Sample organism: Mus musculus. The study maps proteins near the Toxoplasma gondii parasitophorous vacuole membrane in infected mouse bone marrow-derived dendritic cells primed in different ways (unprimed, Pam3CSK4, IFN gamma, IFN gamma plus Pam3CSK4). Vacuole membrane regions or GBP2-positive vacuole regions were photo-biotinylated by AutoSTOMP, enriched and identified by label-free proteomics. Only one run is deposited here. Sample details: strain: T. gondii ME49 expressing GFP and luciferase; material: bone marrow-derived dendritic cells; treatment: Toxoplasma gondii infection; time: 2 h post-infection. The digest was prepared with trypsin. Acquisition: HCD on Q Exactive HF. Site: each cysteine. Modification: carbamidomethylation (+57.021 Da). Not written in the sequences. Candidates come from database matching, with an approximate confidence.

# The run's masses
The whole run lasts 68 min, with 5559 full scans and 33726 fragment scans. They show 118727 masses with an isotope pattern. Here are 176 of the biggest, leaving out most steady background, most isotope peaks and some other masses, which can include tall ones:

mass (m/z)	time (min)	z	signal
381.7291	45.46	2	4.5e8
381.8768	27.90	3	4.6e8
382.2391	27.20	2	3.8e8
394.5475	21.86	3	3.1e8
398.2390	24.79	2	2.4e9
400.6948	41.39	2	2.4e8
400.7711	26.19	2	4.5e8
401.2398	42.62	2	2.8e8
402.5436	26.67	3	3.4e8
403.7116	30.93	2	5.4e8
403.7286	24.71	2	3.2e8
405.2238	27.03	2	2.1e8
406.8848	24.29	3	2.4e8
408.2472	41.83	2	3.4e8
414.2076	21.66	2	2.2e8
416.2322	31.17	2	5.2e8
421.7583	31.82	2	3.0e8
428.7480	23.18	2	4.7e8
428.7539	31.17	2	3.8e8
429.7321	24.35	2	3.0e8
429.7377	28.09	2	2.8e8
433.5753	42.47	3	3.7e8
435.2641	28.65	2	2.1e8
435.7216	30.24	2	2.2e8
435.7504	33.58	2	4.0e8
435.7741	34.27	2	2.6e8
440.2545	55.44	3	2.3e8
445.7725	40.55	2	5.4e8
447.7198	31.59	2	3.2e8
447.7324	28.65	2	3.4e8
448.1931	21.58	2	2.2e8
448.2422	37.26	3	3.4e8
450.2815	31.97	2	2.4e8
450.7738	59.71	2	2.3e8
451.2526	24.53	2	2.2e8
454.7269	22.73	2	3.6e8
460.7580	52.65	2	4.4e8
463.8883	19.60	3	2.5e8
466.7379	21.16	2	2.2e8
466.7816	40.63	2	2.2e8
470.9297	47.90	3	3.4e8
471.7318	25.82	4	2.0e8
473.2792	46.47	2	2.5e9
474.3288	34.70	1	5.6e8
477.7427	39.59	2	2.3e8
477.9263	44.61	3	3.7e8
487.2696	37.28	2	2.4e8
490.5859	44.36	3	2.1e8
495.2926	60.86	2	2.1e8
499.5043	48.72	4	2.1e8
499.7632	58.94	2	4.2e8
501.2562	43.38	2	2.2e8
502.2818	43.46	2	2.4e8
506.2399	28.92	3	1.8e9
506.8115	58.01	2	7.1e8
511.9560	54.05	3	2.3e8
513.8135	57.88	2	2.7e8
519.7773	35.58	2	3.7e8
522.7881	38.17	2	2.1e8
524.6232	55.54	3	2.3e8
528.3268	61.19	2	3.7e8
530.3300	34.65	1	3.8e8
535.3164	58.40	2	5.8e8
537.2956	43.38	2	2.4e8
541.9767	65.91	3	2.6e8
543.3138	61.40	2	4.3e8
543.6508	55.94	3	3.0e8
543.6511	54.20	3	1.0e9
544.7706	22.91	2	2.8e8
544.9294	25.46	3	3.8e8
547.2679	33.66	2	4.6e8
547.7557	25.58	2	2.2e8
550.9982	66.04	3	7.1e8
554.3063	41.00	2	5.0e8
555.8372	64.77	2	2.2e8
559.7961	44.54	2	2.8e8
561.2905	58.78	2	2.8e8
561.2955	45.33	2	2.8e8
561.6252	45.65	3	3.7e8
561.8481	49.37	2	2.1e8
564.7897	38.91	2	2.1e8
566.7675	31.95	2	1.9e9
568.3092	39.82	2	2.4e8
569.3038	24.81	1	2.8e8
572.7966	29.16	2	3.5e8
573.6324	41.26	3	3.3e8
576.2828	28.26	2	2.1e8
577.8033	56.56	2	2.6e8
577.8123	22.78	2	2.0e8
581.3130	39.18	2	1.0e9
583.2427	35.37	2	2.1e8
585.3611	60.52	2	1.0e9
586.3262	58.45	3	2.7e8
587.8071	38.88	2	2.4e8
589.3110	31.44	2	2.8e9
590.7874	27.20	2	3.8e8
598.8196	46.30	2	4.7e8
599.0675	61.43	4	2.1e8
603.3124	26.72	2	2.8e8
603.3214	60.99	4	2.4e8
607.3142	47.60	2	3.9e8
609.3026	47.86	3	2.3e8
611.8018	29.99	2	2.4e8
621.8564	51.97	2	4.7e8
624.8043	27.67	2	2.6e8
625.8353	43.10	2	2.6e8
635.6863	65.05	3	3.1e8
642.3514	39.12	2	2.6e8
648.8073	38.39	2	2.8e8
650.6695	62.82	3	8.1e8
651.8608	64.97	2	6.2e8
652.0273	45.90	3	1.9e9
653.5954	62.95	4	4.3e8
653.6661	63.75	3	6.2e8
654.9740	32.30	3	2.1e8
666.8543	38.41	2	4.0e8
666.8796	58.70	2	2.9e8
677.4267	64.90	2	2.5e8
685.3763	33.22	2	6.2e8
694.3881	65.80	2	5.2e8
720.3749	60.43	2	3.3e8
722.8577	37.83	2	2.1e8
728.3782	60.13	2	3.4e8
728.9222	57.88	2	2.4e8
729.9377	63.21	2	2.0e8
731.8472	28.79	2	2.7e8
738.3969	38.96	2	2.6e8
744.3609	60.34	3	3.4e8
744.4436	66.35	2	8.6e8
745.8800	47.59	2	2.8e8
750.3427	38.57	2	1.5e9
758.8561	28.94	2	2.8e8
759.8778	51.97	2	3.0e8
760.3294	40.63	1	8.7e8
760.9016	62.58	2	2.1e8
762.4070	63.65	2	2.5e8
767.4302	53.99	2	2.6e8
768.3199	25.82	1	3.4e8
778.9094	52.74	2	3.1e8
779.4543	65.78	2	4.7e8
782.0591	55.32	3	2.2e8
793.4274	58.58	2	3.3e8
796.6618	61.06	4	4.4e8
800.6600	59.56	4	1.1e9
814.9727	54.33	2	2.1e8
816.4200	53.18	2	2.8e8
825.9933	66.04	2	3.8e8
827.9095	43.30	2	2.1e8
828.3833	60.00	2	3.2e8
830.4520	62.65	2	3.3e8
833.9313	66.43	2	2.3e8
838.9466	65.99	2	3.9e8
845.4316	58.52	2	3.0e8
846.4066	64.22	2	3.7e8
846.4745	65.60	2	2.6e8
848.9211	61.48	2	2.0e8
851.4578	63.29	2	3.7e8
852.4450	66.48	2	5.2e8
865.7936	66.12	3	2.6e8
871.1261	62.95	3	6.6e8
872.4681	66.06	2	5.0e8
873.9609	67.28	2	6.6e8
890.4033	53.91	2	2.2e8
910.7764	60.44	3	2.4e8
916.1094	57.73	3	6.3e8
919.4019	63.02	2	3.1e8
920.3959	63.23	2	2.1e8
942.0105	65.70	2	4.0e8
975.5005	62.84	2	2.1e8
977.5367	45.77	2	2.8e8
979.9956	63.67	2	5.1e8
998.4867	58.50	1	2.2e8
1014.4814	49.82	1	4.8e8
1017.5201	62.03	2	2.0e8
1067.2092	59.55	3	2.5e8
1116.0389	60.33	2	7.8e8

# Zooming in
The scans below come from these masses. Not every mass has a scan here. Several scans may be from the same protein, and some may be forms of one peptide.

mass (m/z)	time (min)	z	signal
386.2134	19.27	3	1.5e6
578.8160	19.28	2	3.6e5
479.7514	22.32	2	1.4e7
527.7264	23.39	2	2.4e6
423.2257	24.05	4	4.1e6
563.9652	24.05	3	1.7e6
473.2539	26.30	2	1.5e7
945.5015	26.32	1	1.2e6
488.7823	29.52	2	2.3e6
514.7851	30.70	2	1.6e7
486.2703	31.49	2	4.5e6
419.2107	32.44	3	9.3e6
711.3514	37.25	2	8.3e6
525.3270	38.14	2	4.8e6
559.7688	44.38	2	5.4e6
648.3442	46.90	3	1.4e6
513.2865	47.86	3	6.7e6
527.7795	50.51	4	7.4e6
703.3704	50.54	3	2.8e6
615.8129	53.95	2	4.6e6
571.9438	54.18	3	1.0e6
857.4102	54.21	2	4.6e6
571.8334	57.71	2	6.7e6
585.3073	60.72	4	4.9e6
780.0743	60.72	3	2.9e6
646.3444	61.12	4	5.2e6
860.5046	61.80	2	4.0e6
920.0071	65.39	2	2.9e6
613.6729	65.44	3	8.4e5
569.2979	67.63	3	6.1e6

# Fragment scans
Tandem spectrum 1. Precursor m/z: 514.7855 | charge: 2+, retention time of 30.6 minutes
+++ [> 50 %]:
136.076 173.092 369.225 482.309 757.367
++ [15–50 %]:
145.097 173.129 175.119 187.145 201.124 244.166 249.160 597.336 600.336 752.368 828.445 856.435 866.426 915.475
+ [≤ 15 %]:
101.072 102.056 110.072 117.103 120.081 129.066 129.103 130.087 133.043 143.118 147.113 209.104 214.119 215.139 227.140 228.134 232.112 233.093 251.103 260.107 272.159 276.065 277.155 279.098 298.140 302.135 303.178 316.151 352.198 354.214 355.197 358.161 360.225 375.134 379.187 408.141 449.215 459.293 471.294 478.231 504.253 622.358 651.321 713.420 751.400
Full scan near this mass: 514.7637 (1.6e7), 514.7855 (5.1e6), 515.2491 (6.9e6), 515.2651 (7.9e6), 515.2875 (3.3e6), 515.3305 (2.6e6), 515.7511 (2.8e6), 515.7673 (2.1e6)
Peptide: LSDLEVQPK
Confidence in the match: 99%
Marked peaks: y2 at 244.166; a2 at 173.129; y7 at 828.445; b2 at 201.124; y8 at 915.475; y5 at 600.336; y1 at 147.113; y1-H2O at 129.103; y6 at 713.420; b3 at 316.151; y2-NH3 at 227.140; y4 at 471.294; Imm-Q at 101.072; b3-H2O at 298.140; y3-NH3 at 355.197; y3-H2O at 354.214; y1-NH3 at 130.087; Imm-E at 102.056

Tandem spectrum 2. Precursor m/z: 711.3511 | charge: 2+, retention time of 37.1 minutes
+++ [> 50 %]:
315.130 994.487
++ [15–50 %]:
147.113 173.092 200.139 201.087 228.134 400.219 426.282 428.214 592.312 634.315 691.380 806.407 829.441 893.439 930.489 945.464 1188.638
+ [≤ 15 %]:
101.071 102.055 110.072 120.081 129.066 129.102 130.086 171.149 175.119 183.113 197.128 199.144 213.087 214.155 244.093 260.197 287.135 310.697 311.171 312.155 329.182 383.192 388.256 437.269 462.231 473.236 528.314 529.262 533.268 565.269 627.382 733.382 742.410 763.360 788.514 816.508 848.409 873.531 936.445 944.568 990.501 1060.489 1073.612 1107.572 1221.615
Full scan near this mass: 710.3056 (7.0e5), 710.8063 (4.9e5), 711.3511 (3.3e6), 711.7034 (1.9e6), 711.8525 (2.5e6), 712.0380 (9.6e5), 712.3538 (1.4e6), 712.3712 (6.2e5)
Peptide: AENITSDVGM[Oxidation]QIK
Confidence in the match: 99%
Marked peaks: b3 at 315.130; y9 at 994.487; y8 at 893.439; b2 at 201.087; int(NI-CO) at 200.139; y9-CH4SO at 930.489; y5 at 592.312; a4 at 400.219; y6 at 691.380; a2 at 173.092; int(NI) at 228.134; y8-CH4SO at 829.441; y1 at 147.113; y7 at 806.407; b4 at 428.214; y1-H2O at 129.102; y10 at 1107.572; b5 at 529.262; int(EN) at 244.093; y6-CH4SO at 627.382; Imm-E at 102.055; int(NIT) at 329.182; y1-NH3 at 130.086; y5-CH4SO at 528.314; y3 at 388.256; y11 at 1221.615; y7-CH4SO at 742.410; int(NIT-H2O) at 311.171; y2 at 260.197; a3 at 287.135; Imm-Q at 101.071
Probable co-eluting peptide: VVARPPPVGAEDPDVTASAER [z=3] - y1 at 175.119; b2 at 199.144; b4 at 426.282; y4 at 462.231; y5 at 533.268; y6 at 634.315; y7 at 733.382; b8 at 816.508; y8 at 848.409; b9 at 873.531; b10 at 944.568; y9 at 945.464; y10 at 1060.489; b11 at 1073.612; b12 at 1188.638

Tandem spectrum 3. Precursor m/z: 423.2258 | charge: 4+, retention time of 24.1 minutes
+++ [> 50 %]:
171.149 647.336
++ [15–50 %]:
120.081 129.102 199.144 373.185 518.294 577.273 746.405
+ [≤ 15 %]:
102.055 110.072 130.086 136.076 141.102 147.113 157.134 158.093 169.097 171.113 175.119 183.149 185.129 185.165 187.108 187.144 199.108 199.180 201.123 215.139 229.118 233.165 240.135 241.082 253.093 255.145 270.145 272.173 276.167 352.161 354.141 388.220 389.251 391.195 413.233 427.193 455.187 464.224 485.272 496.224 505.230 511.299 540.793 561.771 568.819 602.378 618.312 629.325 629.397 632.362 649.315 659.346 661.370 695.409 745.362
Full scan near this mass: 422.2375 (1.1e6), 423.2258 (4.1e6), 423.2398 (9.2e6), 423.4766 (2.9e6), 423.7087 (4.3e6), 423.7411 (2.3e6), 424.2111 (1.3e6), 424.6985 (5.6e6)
Peptide: TTDHVPSEKPLPSGPK
Confidence in the match: 90%
Marked peaks: y1-H2O at 129.102; y5 at 485.272; y7 at 695.409; y1 at 147.113; Imm-H at 110.072; y11++ at 568.819; y1-NH3 at 130.086; b4 at 455.187; Imm-E at 102.055; a4 at 427.193; y4 at 388.220
Probable co-eluting peptide: TPAWTDR [z=2] - y1 at 175.119; b2 at 199.108; b3 at 270.145; y3 at 391.195; y4 at 577.273; y6 at 745.362

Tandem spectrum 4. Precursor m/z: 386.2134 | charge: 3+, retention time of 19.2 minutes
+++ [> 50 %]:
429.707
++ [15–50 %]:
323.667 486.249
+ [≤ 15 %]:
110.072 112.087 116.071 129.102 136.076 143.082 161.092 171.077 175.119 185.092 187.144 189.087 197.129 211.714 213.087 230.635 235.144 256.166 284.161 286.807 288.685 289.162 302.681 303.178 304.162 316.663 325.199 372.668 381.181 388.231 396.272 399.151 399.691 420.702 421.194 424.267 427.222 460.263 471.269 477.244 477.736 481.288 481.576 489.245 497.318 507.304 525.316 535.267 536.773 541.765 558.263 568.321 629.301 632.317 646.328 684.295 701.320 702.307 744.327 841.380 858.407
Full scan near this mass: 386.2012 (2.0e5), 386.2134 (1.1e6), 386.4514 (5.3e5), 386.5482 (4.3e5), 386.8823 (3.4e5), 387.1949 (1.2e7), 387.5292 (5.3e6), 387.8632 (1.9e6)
Peptide: RPAVTPM[Oxidation]VNR
Confidence in the match: 90%
Marked peaks: y1 at 175.119; b4 at 424.267; y5-CH4SO at 568.321; y5++ at 316.663; b6-NH3++ at 303.178; y3 at 388.231; y5 at 632.317; b5 at 525.316; a4 at 396.272; b3 at 325.199; y4-CH4SO at 471.269; Imm-R-NH3 at 112.087; y4 at 535.267; b5-H2O at 507.304; b6-H2O++ at 302.681; a5 at 497.318; y2 at 289.162

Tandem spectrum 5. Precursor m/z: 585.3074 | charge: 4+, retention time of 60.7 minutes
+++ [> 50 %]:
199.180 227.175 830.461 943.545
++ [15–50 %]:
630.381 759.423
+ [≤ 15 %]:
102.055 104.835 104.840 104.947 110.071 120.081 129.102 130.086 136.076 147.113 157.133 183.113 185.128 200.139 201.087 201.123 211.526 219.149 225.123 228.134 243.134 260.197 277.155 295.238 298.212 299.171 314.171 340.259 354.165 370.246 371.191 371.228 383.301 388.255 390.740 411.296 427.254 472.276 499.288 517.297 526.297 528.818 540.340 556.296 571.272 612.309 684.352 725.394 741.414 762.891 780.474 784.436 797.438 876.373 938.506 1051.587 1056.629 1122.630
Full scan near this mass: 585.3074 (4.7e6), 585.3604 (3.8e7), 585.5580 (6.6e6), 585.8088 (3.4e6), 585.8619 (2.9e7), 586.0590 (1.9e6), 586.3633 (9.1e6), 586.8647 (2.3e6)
Peptide: M[Oxidation]KDLEENLNIAINVIEAHQK
Confidence in the match: 90%
Marked peaks: y9-H2O++ at 517.297; y1 at 147.113; y1-H2O at 129.102; y6 at 725.394; Imm-E at 102.055; y8 at 938.506; y5 at 612.309; y1-NH3 at 130.086; b7 at 876.373; y10 at 1122.630; y9++ at 526.297; Imm-H at 110.071; y9 at 1051.587
Probable co-eluting peptide: ILLAELEQLK [z=2] - b2 at 227.175; y2 at 260.197; b3 at 340.259; y3 at 388.255; b4 at 411.296; b5 at 540.340; y5 at 630.381; y6 at 759.423; y7 at 830.461; y8 at 943.545; y9 at 1056.629

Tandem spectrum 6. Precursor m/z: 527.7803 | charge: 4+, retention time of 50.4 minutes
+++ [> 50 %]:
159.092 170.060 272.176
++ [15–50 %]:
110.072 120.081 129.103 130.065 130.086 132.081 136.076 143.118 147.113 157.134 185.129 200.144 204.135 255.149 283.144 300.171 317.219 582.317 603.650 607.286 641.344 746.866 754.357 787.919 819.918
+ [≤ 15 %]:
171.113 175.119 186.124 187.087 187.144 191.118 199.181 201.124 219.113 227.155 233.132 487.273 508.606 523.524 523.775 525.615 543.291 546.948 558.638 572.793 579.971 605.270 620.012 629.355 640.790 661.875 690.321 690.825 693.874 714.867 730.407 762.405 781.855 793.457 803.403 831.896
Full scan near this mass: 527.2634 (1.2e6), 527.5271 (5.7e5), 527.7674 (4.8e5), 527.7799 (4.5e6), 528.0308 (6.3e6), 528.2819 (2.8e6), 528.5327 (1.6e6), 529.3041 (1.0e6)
Peptide: WLAVDHENVRPDM[Oxidation]VLLGK
Confidence in the match: 99%
Marked peaks: Imm-W at 159.092; a2 at 272.176; y1-H2O at 129.103; y2 at 204.135; y16+++ at 603.650; Imm-H at 110.072; y1 at 147.113; b2 at 300.171; y17+++ at 641.344; y1-NH3 at 130.086; y3 at 317.219; y14++ at 819.918; y14-CH4SO++ at 787.919; y13+++ at 508.606; y2-H2O at 186.124; y13++ at 762.405; y14+++ at 546.948; precursor-NH3++++ isotope at 523.775; y12++ at 693.874; precursor-NH3++++ at 523.524; y11++ at 629.355; y15+++ at 579.971; b13-NH3++ at 781.855; y13-CH4SO++ at 730.407; y12-CH4SO++ at 661.875

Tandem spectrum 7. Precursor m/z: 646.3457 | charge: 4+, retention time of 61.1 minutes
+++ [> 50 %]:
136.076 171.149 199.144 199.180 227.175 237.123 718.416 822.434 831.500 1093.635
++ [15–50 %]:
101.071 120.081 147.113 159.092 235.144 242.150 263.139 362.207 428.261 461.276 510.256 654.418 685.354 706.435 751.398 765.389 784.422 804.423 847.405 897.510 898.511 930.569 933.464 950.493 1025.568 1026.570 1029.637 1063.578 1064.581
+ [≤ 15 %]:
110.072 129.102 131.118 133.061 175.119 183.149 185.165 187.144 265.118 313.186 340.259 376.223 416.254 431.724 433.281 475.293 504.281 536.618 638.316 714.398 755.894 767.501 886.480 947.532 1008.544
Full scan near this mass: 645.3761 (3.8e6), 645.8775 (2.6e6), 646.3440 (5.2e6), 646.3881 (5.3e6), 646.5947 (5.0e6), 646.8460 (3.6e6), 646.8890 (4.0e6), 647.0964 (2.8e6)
Peptide: PRPELDGPLPTVEELKEALEHGR
Confidence in the match: 70%
Marked peaks: b15++ at 822.434; y14++ at 804.423; b7 at 765.389; b8++ at 431.724; y14+++ at 536.618; y1 at 175.119; Imm-H at 110.072; b16++ at 886.480; y13++ at 755.894

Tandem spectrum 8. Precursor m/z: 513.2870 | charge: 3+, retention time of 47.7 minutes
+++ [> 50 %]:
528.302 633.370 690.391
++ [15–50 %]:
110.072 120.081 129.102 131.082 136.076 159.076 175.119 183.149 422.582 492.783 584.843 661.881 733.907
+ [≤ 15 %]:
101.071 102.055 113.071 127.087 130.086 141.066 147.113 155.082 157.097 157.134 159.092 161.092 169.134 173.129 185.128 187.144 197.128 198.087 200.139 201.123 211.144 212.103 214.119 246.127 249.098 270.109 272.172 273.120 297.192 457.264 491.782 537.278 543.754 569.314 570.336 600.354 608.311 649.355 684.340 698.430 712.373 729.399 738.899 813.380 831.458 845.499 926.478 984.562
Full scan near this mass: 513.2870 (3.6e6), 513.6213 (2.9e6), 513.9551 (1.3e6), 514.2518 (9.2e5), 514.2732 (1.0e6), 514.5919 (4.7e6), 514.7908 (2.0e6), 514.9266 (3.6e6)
Peptide: ASGGPLAAALEATRPR
Confidence in the match: 99%
Marked peaks: y14++ at 690.391; y10++ at 528.302; y12++ at 633.370; y9++ at 492.783; y15++ at 733.907; y11++ at 584.843; a2 at 131.082; b2 at 159.076; y13++ at 661.881; y1 at 175.119; int(PL-CO) at 183.149; y8++ at 457.264; y2 at 272.172; int(PL) at 211.144; int(LA) at 185.128; b3-H2O at 198.087; int(LA-CO) at 157.134; int(GP) at 155.082; int(GGP) at 212.103; b2-H2O at 141.066; y5 at 600.354; b4 at 273.120; y6-NH3 at 712.373; int(AAA) at 214.119; Imm-E at 102.055; y9 at 984.562; y6 at 729.399; int(GP-CO) at 127.087

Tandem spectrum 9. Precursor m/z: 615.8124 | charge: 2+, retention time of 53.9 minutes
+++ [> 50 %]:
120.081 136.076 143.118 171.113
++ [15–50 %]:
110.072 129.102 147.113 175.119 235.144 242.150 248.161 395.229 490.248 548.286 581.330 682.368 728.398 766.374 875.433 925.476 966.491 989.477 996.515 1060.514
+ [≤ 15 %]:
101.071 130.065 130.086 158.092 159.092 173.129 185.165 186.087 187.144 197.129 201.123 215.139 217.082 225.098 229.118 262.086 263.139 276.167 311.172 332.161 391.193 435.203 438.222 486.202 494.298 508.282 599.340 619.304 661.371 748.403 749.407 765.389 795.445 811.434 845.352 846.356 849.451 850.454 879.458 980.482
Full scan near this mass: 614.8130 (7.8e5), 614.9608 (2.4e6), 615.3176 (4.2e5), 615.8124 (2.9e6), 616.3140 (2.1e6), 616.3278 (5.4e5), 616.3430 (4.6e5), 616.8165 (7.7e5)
Peptide: GLANM[Oxidation]FSVFTK
Confidence in the match: 99%
Marked peaks: a2 at 143.118; Imm-F at 120.081; b2 at 171.113; y6 at 728.398; y3 at 395.229; y5 at 581.330; y2 at 248.161; y1 at 147.113; y1-H2O at 129.102; y9-CH4SO at 996.515; y7 at 875.433; b3 at 242.150; y8 at 989.477; y9 at 1060.514; y8-CH4SO at 925.476; y1-NH3 at 130.086; y4 at 494.298; y7-CH4SO at 811.434; int(AN) at 186.087; int(NM[Oxidation]) at 262.086; b5-NH3 at 486.202; y7++ at 438.222; int(AN-CO) at 158.092

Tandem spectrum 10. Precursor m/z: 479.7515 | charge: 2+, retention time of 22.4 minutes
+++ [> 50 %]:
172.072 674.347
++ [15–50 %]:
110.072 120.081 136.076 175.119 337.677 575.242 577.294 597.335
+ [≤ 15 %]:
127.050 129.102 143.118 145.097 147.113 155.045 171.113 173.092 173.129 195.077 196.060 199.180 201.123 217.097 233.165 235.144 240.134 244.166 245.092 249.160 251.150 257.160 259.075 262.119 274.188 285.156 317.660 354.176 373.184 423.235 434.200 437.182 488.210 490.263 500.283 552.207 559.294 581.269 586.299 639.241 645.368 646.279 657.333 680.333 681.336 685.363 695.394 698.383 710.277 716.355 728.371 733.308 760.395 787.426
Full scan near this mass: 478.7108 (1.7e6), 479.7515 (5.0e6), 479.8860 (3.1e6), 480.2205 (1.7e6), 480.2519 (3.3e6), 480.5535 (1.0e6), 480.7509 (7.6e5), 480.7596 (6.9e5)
Peptide: GNLPSSEVR
Confidence in the match: 99%
Marked peaks: y6 at 674.347; b2 at 172.072; y6++ at 337.677; y1 at 175.119; y5 at 577.294; y2 at 274.188; b2-NH3 at 155.045; b3 at 285.156; y4 at 490.263; a3 at 257.160; y7 at 787.426
Probable co-eluting peptide: TALHYAAASDM[Oxidation]DR [z=3] - b2 at 173.092; b4 at 423.235; y3 at 437.182; y4 at 552.207; b5 at 586.299; y5 at 639.241; b6 at 657.333; y6 at 710.277; b7 at 728.371

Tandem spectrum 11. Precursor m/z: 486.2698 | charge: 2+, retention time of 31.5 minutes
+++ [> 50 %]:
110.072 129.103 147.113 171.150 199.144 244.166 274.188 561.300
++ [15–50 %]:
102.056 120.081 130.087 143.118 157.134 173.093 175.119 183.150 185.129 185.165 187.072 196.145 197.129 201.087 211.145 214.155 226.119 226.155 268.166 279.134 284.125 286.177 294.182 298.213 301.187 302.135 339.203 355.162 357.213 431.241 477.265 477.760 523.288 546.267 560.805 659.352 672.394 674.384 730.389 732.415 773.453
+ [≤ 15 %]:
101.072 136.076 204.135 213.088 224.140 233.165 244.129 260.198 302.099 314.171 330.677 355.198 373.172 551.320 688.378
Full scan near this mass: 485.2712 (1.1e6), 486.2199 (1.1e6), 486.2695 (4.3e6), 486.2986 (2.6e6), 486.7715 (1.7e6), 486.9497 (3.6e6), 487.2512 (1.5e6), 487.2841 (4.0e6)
Peptide: QLALDHFK
Confidence in the match: 99%
Marked peaks: y1-H2O at 129.103; y1 at 147.113; Imm-H at 110.072; Imm-F at 120.081; y6 at 730.389; y4 at 546.267; a2 at 214.155; y2 at 294.182; y1-NH3 at 130.087; precursor-H2O++ at 477.265; y3 at 431.241; y5 at 659.352; b5-H2O at 523.288; precursor-NH3++ at 477.760; b2-H2O at 224.140; a1 at 101.072; b6-H2O++ at 330.677
Probable co-eluting peptide: VVVLGSGGVGK [z=2] - b2 at 199.144; y2 at 204.135; b3 at 298.213; y7 at 561.300; y8 at 674.384; y9 at 773.453

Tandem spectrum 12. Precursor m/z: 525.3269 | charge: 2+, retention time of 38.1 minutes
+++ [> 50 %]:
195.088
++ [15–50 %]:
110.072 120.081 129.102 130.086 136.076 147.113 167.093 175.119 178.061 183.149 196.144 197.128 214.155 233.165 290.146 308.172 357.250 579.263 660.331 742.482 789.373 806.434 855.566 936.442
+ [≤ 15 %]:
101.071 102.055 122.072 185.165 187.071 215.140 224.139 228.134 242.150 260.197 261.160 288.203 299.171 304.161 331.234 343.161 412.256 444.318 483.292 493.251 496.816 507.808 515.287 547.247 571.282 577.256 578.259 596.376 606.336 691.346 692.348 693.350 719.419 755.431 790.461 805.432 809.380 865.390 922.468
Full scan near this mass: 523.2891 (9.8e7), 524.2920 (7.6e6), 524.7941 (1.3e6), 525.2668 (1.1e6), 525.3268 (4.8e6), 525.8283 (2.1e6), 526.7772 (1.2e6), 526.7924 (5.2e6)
Peptide: GHLNAILAIK
Confidence in the match: 99%
Marked peaks: b2 at 195.088; y1 at 147.113; y1-H2O at 129.102; Imm-H at 110.072; y8 at 855.566; a2 at 167.093; y7 at 742.482; y1-NH3 at 130.086; b3 at 308.172; b8 at 790.461; y2 at 260.197; int(LNA) at 299.171; y3 at 331.234; b6 at 606.336; b7 at 719.419; y4 at 444.318; b5 at 493.251; y9++ at 496.816; int(LNAI) at 412.256

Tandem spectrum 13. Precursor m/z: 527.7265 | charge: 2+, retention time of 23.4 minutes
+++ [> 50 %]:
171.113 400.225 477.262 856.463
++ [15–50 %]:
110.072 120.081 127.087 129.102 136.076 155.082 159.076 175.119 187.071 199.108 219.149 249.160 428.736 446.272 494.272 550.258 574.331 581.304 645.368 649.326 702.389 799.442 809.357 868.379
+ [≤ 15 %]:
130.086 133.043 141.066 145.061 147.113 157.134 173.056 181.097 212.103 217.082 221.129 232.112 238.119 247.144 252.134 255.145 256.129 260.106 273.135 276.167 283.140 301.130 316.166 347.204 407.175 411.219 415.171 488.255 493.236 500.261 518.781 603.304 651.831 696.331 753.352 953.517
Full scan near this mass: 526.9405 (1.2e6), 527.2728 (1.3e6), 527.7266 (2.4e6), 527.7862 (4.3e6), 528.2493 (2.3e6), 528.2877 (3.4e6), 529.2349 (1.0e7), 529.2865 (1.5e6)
Peptide: no reliable match
A peptide near this m/z would explain some peaks: TPGPGAQSALR [z=2] - y1 at 175.119; b2 at 199.108; b3 at 256.129; y4 at 446.272; y5 at 574.331; y6 at 645.368; b8 at 696.331; y7 at 702.389; y8 at 799.442; y9 at 856.463; y10 at 953.517

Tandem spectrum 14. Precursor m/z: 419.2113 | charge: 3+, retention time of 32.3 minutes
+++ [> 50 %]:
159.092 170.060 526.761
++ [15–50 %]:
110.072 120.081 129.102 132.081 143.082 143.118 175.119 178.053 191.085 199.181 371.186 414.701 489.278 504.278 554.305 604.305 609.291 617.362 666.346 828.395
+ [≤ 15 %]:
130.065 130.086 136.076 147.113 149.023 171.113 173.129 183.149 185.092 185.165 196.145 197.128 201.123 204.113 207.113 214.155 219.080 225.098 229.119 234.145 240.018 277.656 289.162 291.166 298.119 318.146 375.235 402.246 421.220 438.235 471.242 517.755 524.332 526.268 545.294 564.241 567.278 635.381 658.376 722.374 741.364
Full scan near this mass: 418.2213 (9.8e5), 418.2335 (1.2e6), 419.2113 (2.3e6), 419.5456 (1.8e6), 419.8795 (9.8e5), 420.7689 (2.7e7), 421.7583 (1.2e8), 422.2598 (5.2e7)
Peptide: WQISHDSLNR
Confidence in the match: 99%
Marked peaks: y9-NH3++ at 526.761; Imm-W at 159.092; y5 at 604.305; y4 at 489.278; y6++ at 371.186; y1 at 175.119; y7++ at 414.701; y7 at 828.395; Imm-H at 110.072; y9-H2O++ at 526.268; y6 at 741.364; y8++ at 471.242; y2 at 289.162; y3 at 402.246; b2-NH3 at 298.119

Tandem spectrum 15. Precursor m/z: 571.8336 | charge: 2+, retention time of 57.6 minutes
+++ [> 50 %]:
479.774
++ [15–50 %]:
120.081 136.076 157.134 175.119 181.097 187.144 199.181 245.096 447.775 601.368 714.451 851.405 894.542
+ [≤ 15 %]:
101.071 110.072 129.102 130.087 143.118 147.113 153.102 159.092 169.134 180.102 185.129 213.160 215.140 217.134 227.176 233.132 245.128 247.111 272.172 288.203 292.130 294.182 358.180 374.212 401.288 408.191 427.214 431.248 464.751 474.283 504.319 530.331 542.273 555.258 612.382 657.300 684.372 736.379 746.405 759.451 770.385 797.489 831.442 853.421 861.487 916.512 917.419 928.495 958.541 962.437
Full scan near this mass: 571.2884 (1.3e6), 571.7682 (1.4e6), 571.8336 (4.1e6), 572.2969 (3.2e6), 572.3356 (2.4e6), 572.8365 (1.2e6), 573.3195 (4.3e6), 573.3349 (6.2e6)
Peptide: ALPM[Oxidation]IAEIIR
Confidence in the match: 99%
Marked peaks: y8++ at 479.774; y6 at 714.451; y8-CH4SO++ at 447.775; a2 at 157.134; y5 at 601.368; y8-CH4SO at 894.542; y1 at 175.119; y8 at 958.541; y7 at 861.487; y7-CH4SO at 797.489; b2 at 185.129; y4 at 530.331; int(LPM[Oxidation]) at 358.180; y3 at 401.288; y2 at 288.203; y7++ at 431.248
Probable co-eluting peptide: LLM[Oxidation]LDYGFR [z=2] - b2 at 227.176; b3 at 374.212; y4 at 542.273; y5 at 657.300; y6 at 770.385; y7 at 917.419

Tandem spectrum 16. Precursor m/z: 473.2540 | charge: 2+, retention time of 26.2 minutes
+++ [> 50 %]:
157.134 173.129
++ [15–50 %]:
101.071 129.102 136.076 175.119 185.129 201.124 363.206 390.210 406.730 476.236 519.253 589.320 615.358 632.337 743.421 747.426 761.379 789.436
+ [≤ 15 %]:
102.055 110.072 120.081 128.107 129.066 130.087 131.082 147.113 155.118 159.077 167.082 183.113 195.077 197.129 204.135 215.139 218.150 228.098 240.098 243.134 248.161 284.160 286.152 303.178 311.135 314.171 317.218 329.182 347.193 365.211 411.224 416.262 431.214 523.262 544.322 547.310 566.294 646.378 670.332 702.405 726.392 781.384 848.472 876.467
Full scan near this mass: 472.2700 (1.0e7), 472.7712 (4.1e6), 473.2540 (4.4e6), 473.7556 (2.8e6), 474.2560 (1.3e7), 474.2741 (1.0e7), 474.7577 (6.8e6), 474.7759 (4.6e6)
Peptide: ALELESQR
Confidence in the match: 99%
Marked peaks: a2 at 157.134; y6 at 761.379; y1 at 175.119; y5 at 632.337; b2 at 185.129; Imm-Q at 101.071; y4 at 519.253; y3 at 390.210; y2 at 303.178; Imm-E at 102.055; b3 at 314.171; y2-NH3 at 286.152

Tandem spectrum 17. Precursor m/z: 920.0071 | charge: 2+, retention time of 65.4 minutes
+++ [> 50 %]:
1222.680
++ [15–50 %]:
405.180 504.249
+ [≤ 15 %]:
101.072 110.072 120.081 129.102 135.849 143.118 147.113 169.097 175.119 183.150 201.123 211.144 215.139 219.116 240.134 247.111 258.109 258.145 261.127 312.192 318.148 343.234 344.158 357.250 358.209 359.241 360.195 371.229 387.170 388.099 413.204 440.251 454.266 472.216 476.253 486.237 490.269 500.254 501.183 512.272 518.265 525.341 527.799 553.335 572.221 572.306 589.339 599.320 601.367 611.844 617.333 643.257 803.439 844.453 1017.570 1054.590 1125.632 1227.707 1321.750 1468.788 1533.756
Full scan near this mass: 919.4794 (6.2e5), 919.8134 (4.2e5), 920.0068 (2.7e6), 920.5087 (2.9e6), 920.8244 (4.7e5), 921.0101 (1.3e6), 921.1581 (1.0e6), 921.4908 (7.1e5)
Peptide: LSGIM[Oxidation]VPAPIQDLEALR
Confidence in the match: 99%
Marked peaks: y11 at 1222.680; int(SGIM[Oxidation]) at 405.180; y9 at 1054.590; int(GIM[Oxidation]) at 318.148; b5 at 518.265; b6-CH4SO at 553.335; y12 at 1321.750; b3 at 258.145; a4 at 343.234; a6 at 589.339; int(M[Oxidation]V-CO) at 219.116; b6 at 617.333; y1 at 175.119; y5 at 601.367; Imm-Q at 101.072; int(M[Oxidation]V) at 247.111; b3-H2O at 240.134; int(PI-CO) at 183.150; b5-CH4SO at 454.266; int(IM[Oxidation]V) at 360.195; a5 at 490.269; y11++ at 611.844; b4 at 371.229; y9++ at 527.799; y10 at 1125.632; int(PI) at 211.144; y3 at 359.241; b2 at 201.123; int(IM[Oxidation]) at 261.127; b6-H2O at 599.320; y13 at 1468.788; y7 at 844.453; b5-H2O at 500.254; int(PA) at 169.097

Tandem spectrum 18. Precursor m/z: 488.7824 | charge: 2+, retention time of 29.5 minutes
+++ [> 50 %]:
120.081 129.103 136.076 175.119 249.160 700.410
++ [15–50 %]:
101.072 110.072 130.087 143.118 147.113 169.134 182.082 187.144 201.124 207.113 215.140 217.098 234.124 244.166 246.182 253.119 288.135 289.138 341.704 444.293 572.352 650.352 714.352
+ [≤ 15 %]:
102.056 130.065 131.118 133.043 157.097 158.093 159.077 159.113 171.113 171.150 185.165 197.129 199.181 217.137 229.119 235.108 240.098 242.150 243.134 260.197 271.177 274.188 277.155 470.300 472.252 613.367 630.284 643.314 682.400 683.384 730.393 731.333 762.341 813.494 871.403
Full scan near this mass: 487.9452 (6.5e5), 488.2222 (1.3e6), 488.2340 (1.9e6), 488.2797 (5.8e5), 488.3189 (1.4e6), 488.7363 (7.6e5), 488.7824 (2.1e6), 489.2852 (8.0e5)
Peptide: YIQQGLVR
Confidence in the match: 99%
Marked peaks: Imm-Y at 136.076; a2 at 249.160; y6 at 700.410; y1 at 175.119; y5 at 572.352; Imm-Q at 101.072; y4 at 444.293; y6-NH3 at 683.384; y2 at 274.188; b2 at 277.155; y7 at 813.494; y1-NH3 at 158.093

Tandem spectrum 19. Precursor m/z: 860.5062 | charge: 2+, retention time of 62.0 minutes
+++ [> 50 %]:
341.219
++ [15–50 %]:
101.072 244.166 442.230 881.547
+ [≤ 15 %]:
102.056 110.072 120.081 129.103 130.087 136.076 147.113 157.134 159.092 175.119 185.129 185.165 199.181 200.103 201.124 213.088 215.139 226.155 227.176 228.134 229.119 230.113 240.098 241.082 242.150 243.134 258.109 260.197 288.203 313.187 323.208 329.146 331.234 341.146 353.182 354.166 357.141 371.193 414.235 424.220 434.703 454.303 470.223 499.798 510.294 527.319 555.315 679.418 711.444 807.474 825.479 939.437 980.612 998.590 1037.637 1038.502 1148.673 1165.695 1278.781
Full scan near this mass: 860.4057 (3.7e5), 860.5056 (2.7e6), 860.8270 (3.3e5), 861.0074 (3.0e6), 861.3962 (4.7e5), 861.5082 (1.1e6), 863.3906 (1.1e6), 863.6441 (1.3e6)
Peptide: LAQELQGVGLGSLLPPK
Confidence in the match: 99%
Marked peaks: y3 at 341.219; Imm-Q at 101.072; b4 at 442.230; y9 at 881.547; y2 at 244.166; int(QE) at 258.109; y11 at 1037.637; b3 at 313.187; int(QEL) at 371.193; y1-H2O at 129.103; y1 at 147.113; y12 at 1165.695; b2 at 185.129; int(AQE) at 329.146; int(AQ) at 200.103; int(LQ) at 242.150; y4 at 454.303; b5 at 555.315; a2 at 157.134; y7 at 711.444; int(LL-CO) at 199.181; a5 at 527.319; y13 at 1278.781; y12-NH3 at 1148.673; int(QEL-H2O) at 353.182; y3-H2O at 323.208; int(QE-CO) at 230.113; y1-NH3 at 130.087; int(EL) at 243.134; int(SL) at 201.124; int(LL) at 227.176; a4 at 414.235; int(EL-CO) at 215.139; y10 at 980.612; int(QE-H2O) at 240.098; y2-H2O at 226.155; b4-H2O at 424.220; int(GLG) at 228.134; Imm-E at 102.056

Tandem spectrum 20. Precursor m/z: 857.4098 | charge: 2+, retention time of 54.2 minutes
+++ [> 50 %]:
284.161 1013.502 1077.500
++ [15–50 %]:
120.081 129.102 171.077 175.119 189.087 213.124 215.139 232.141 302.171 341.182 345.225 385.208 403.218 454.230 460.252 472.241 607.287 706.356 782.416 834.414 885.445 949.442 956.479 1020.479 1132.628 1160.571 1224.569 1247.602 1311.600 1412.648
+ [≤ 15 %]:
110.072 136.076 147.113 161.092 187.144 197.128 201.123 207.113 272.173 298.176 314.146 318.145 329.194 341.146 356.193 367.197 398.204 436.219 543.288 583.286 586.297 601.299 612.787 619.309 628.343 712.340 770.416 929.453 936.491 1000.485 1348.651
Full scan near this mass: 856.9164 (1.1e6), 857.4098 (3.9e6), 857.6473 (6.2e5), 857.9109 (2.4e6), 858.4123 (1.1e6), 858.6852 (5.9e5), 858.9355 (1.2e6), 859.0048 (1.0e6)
Peptide: STLTSFGADQVM[Oxidation]DLGR
Confidence in the match: 99%
Marked peaks: y10 at 1077.500; b3-H2O at 284.161; y10-CH4SO at 1013.502; y11 at 1224.569; y2 at 232.141; y12 at 1311.600; y8 at 949.442; y3 at 345.225; b2 at 189.087; y11-CH4SO at 1160.571; y5 at 607.287; y12-CH4SO at 1247.602; y9 at 1020.479; int(TL) at 215.139; y7 at 834.414; b4 at 403.218; Imm-F at 120.081; y1 at 175.119; y4 at 460.252; y8-CH4SO at 885.445; b4-H2O at 385.208; b2-H2O at 171.077; y6 at 706.356; b5-H2O at 472.241; y13 at 1412.648; b3 at 302.171; y9-CH4SO at 956.479; y7-CH4SO at 770.416; y13-CH4SO at 1348.651; a2 at 161.092; int(TL-CO) at 187.144; int(TL-H2O) at 197.128; b6-H2O at 619.309; y11++ at 612.787; y5-CH4SO at 543.288

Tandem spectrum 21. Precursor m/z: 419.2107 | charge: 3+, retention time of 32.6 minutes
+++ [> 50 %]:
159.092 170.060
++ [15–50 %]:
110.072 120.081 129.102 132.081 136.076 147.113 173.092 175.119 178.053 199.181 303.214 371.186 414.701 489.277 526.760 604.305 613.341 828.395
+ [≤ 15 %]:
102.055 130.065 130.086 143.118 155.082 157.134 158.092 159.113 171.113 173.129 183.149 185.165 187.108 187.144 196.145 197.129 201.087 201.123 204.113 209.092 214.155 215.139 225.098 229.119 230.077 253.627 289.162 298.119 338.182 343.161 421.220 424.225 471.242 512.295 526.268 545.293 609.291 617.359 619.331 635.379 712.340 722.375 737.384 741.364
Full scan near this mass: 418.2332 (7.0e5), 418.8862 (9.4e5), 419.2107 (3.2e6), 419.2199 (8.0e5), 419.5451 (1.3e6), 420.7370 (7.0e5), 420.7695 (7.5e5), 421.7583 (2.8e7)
The same precursor as scan 14 and at about the same time. The peaks in common include scan 14's y2, y4, y5, y6, y6++, y7, y7++ and y8++.
Peptide: WQISHDSLNR
Confidence in the match: 99%
Marked peaks: Imm-W at 159.092; y9-NH3++ at 526.760; y1 at 175.119; Imm-H at 110.072; y5 at 604.305; y6++ at 371.186; y4 at 489.277; y7++ at 414.701; y7 at 828.395; y9-H2O++ at 526.268; y8++ at 471.242; y6 at 741.364; int(ISH) at 338.182; y2 at 289.162; y1-NH3 at 158.092; b2-NH3 at 298.119

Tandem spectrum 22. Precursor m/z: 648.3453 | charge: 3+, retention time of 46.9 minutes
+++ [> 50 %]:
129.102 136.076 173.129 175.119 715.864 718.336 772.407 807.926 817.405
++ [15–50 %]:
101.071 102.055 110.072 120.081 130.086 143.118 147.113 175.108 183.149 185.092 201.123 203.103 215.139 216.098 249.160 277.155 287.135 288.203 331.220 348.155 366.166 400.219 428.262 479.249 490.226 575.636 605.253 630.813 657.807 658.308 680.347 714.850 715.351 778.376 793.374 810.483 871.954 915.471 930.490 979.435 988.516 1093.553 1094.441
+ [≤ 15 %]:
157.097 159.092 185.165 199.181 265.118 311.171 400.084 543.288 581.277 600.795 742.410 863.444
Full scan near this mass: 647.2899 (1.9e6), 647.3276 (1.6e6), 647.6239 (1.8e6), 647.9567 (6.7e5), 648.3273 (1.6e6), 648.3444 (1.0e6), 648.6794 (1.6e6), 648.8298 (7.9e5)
Peptide: LSQALAVVSQEELEDRR
Confidence in the match: 99%
Marked peaks: a2 at 173.129; y1 at 175.119; y12++ at 715.864; y14++ at 807.926; y13++ at 772.407; Imm-Q at 101.071; b2 at 201.123; y11++ at 680.347; y16++ at 915.471; y2 at 331.220; y15++ at 871.954; y10++ at 630.813; b4 at 400.219; int(SQA) at 287.135; Imm-E at 102.055; y15-NH3++ at 863.444; b3-H2O at 311.171; y9++ at 581.277
Probable co-eluting peptide: TTYLVLDEADR [z=2] - b2 at 203.103; b3 at 366.166; b4 at 479.249; y4 at 490.226; y5 at 605.253; y6 at 718.336; y7 at 817.405; y8 at 930.490; y9 at 1093.553

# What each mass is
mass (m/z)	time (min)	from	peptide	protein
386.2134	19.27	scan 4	RPAVTPM[Oxidation]VNR	Usp8
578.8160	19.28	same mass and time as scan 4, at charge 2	RPAVTPM[Oxidation]VNR	Usp8
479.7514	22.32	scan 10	GNLPSSEVR	Tnfaip2
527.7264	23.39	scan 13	no label	-
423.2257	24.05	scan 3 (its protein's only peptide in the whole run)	TTDHVPSEKPLPSGPK	Tbck (rests on one peptide)
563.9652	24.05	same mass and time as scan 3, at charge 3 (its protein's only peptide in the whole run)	TTDHVPSEKPLPSGPK	Tbck (rests on one peptide)
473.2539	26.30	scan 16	ALELESQR	Tnfaip2
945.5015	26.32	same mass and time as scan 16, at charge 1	ALELESQR	Tnfaip2
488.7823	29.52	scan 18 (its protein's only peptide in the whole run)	YIQQGLVR	Rab3il1 (rests on one peptide)
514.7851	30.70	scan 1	LSDLEVQPK	Tnfaip2
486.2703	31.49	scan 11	QLALDHFK	Atl3
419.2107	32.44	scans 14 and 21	WQISHDSLNR	Tnfaip2
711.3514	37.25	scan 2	AENITSDVGM[Oxidation]QIK	Tnfaip2
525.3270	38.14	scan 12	GHLNAILAIK	Tnfaip2
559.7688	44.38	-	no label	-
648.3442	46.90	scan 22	LSQALAVVSQEELEDRR	Tnfaip2
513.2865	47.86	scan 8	ASGGPLAAALEATRPR	Tnfaip2
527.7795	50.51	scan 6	WLAVDHENVRPDM[Oxidation]VLLGK	Oat
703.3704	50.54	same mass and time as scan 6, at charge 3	WLAVDHENVRPDM[Oxidation]VLLGK	Oat
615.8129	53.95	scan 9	GLANM[Oxidation]FSVFTK	Tnfaip2
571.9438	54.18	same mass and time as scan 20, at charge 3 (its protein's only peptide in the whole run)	STLTSFGADQVM[Oxidation]DLGR	Slc15a3 (rests on one peptide)
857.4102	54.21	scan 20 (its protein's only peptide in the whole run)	STLTSFGADQVM[Oxidation]DLGR	Slc15a3 (rests on one peptide)
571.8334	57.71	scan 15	ALPM[Oxidation]IAEIIR	Tnfaip2
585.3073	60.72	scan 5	M[Oxidation]KDLEENLNIAINVIEAHQK	Atxn10
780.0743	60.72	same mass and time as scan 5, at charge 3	M[Oxidation]KDLEENLNIAINVIEAHQK	Atxn10
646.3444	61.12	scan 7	PRPELDGPLPTVEELKEALEHGR (uncertain)	Tnfaip2, if the peptide is right
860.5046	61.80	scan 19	LAQELQGVGLGSLLPPK	Tnfaip2
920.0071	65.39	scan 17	LSGIM[Oxidation]VPAPIQDLEALR	Atxn10
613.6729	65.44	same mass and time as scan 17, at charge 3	LSGIM[Oxidation]VPAPIQDLEALR	Atxn10
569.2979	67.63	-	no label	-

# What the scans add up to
- Scans 1, 2, 8, 9, 10, 12, 14, 15, 16, 19, 21 and 22: 11 peptides of Tumor necrosis factor alpha-induced protein 2 (Tnfaip2, Q61333). These scans cover residues 73-83, 94-102, 186-218, 332-348, 372-379, 412-424, 477-486, 614-623 and 647-665 of its 691 residues. Scan 7 may belong here too.
- Scans 5 and 17: 2 peptides of Ataxin-10 (Atxn10, P28658). These scans cover residues 11-27 and 190-209 of its 475 residues.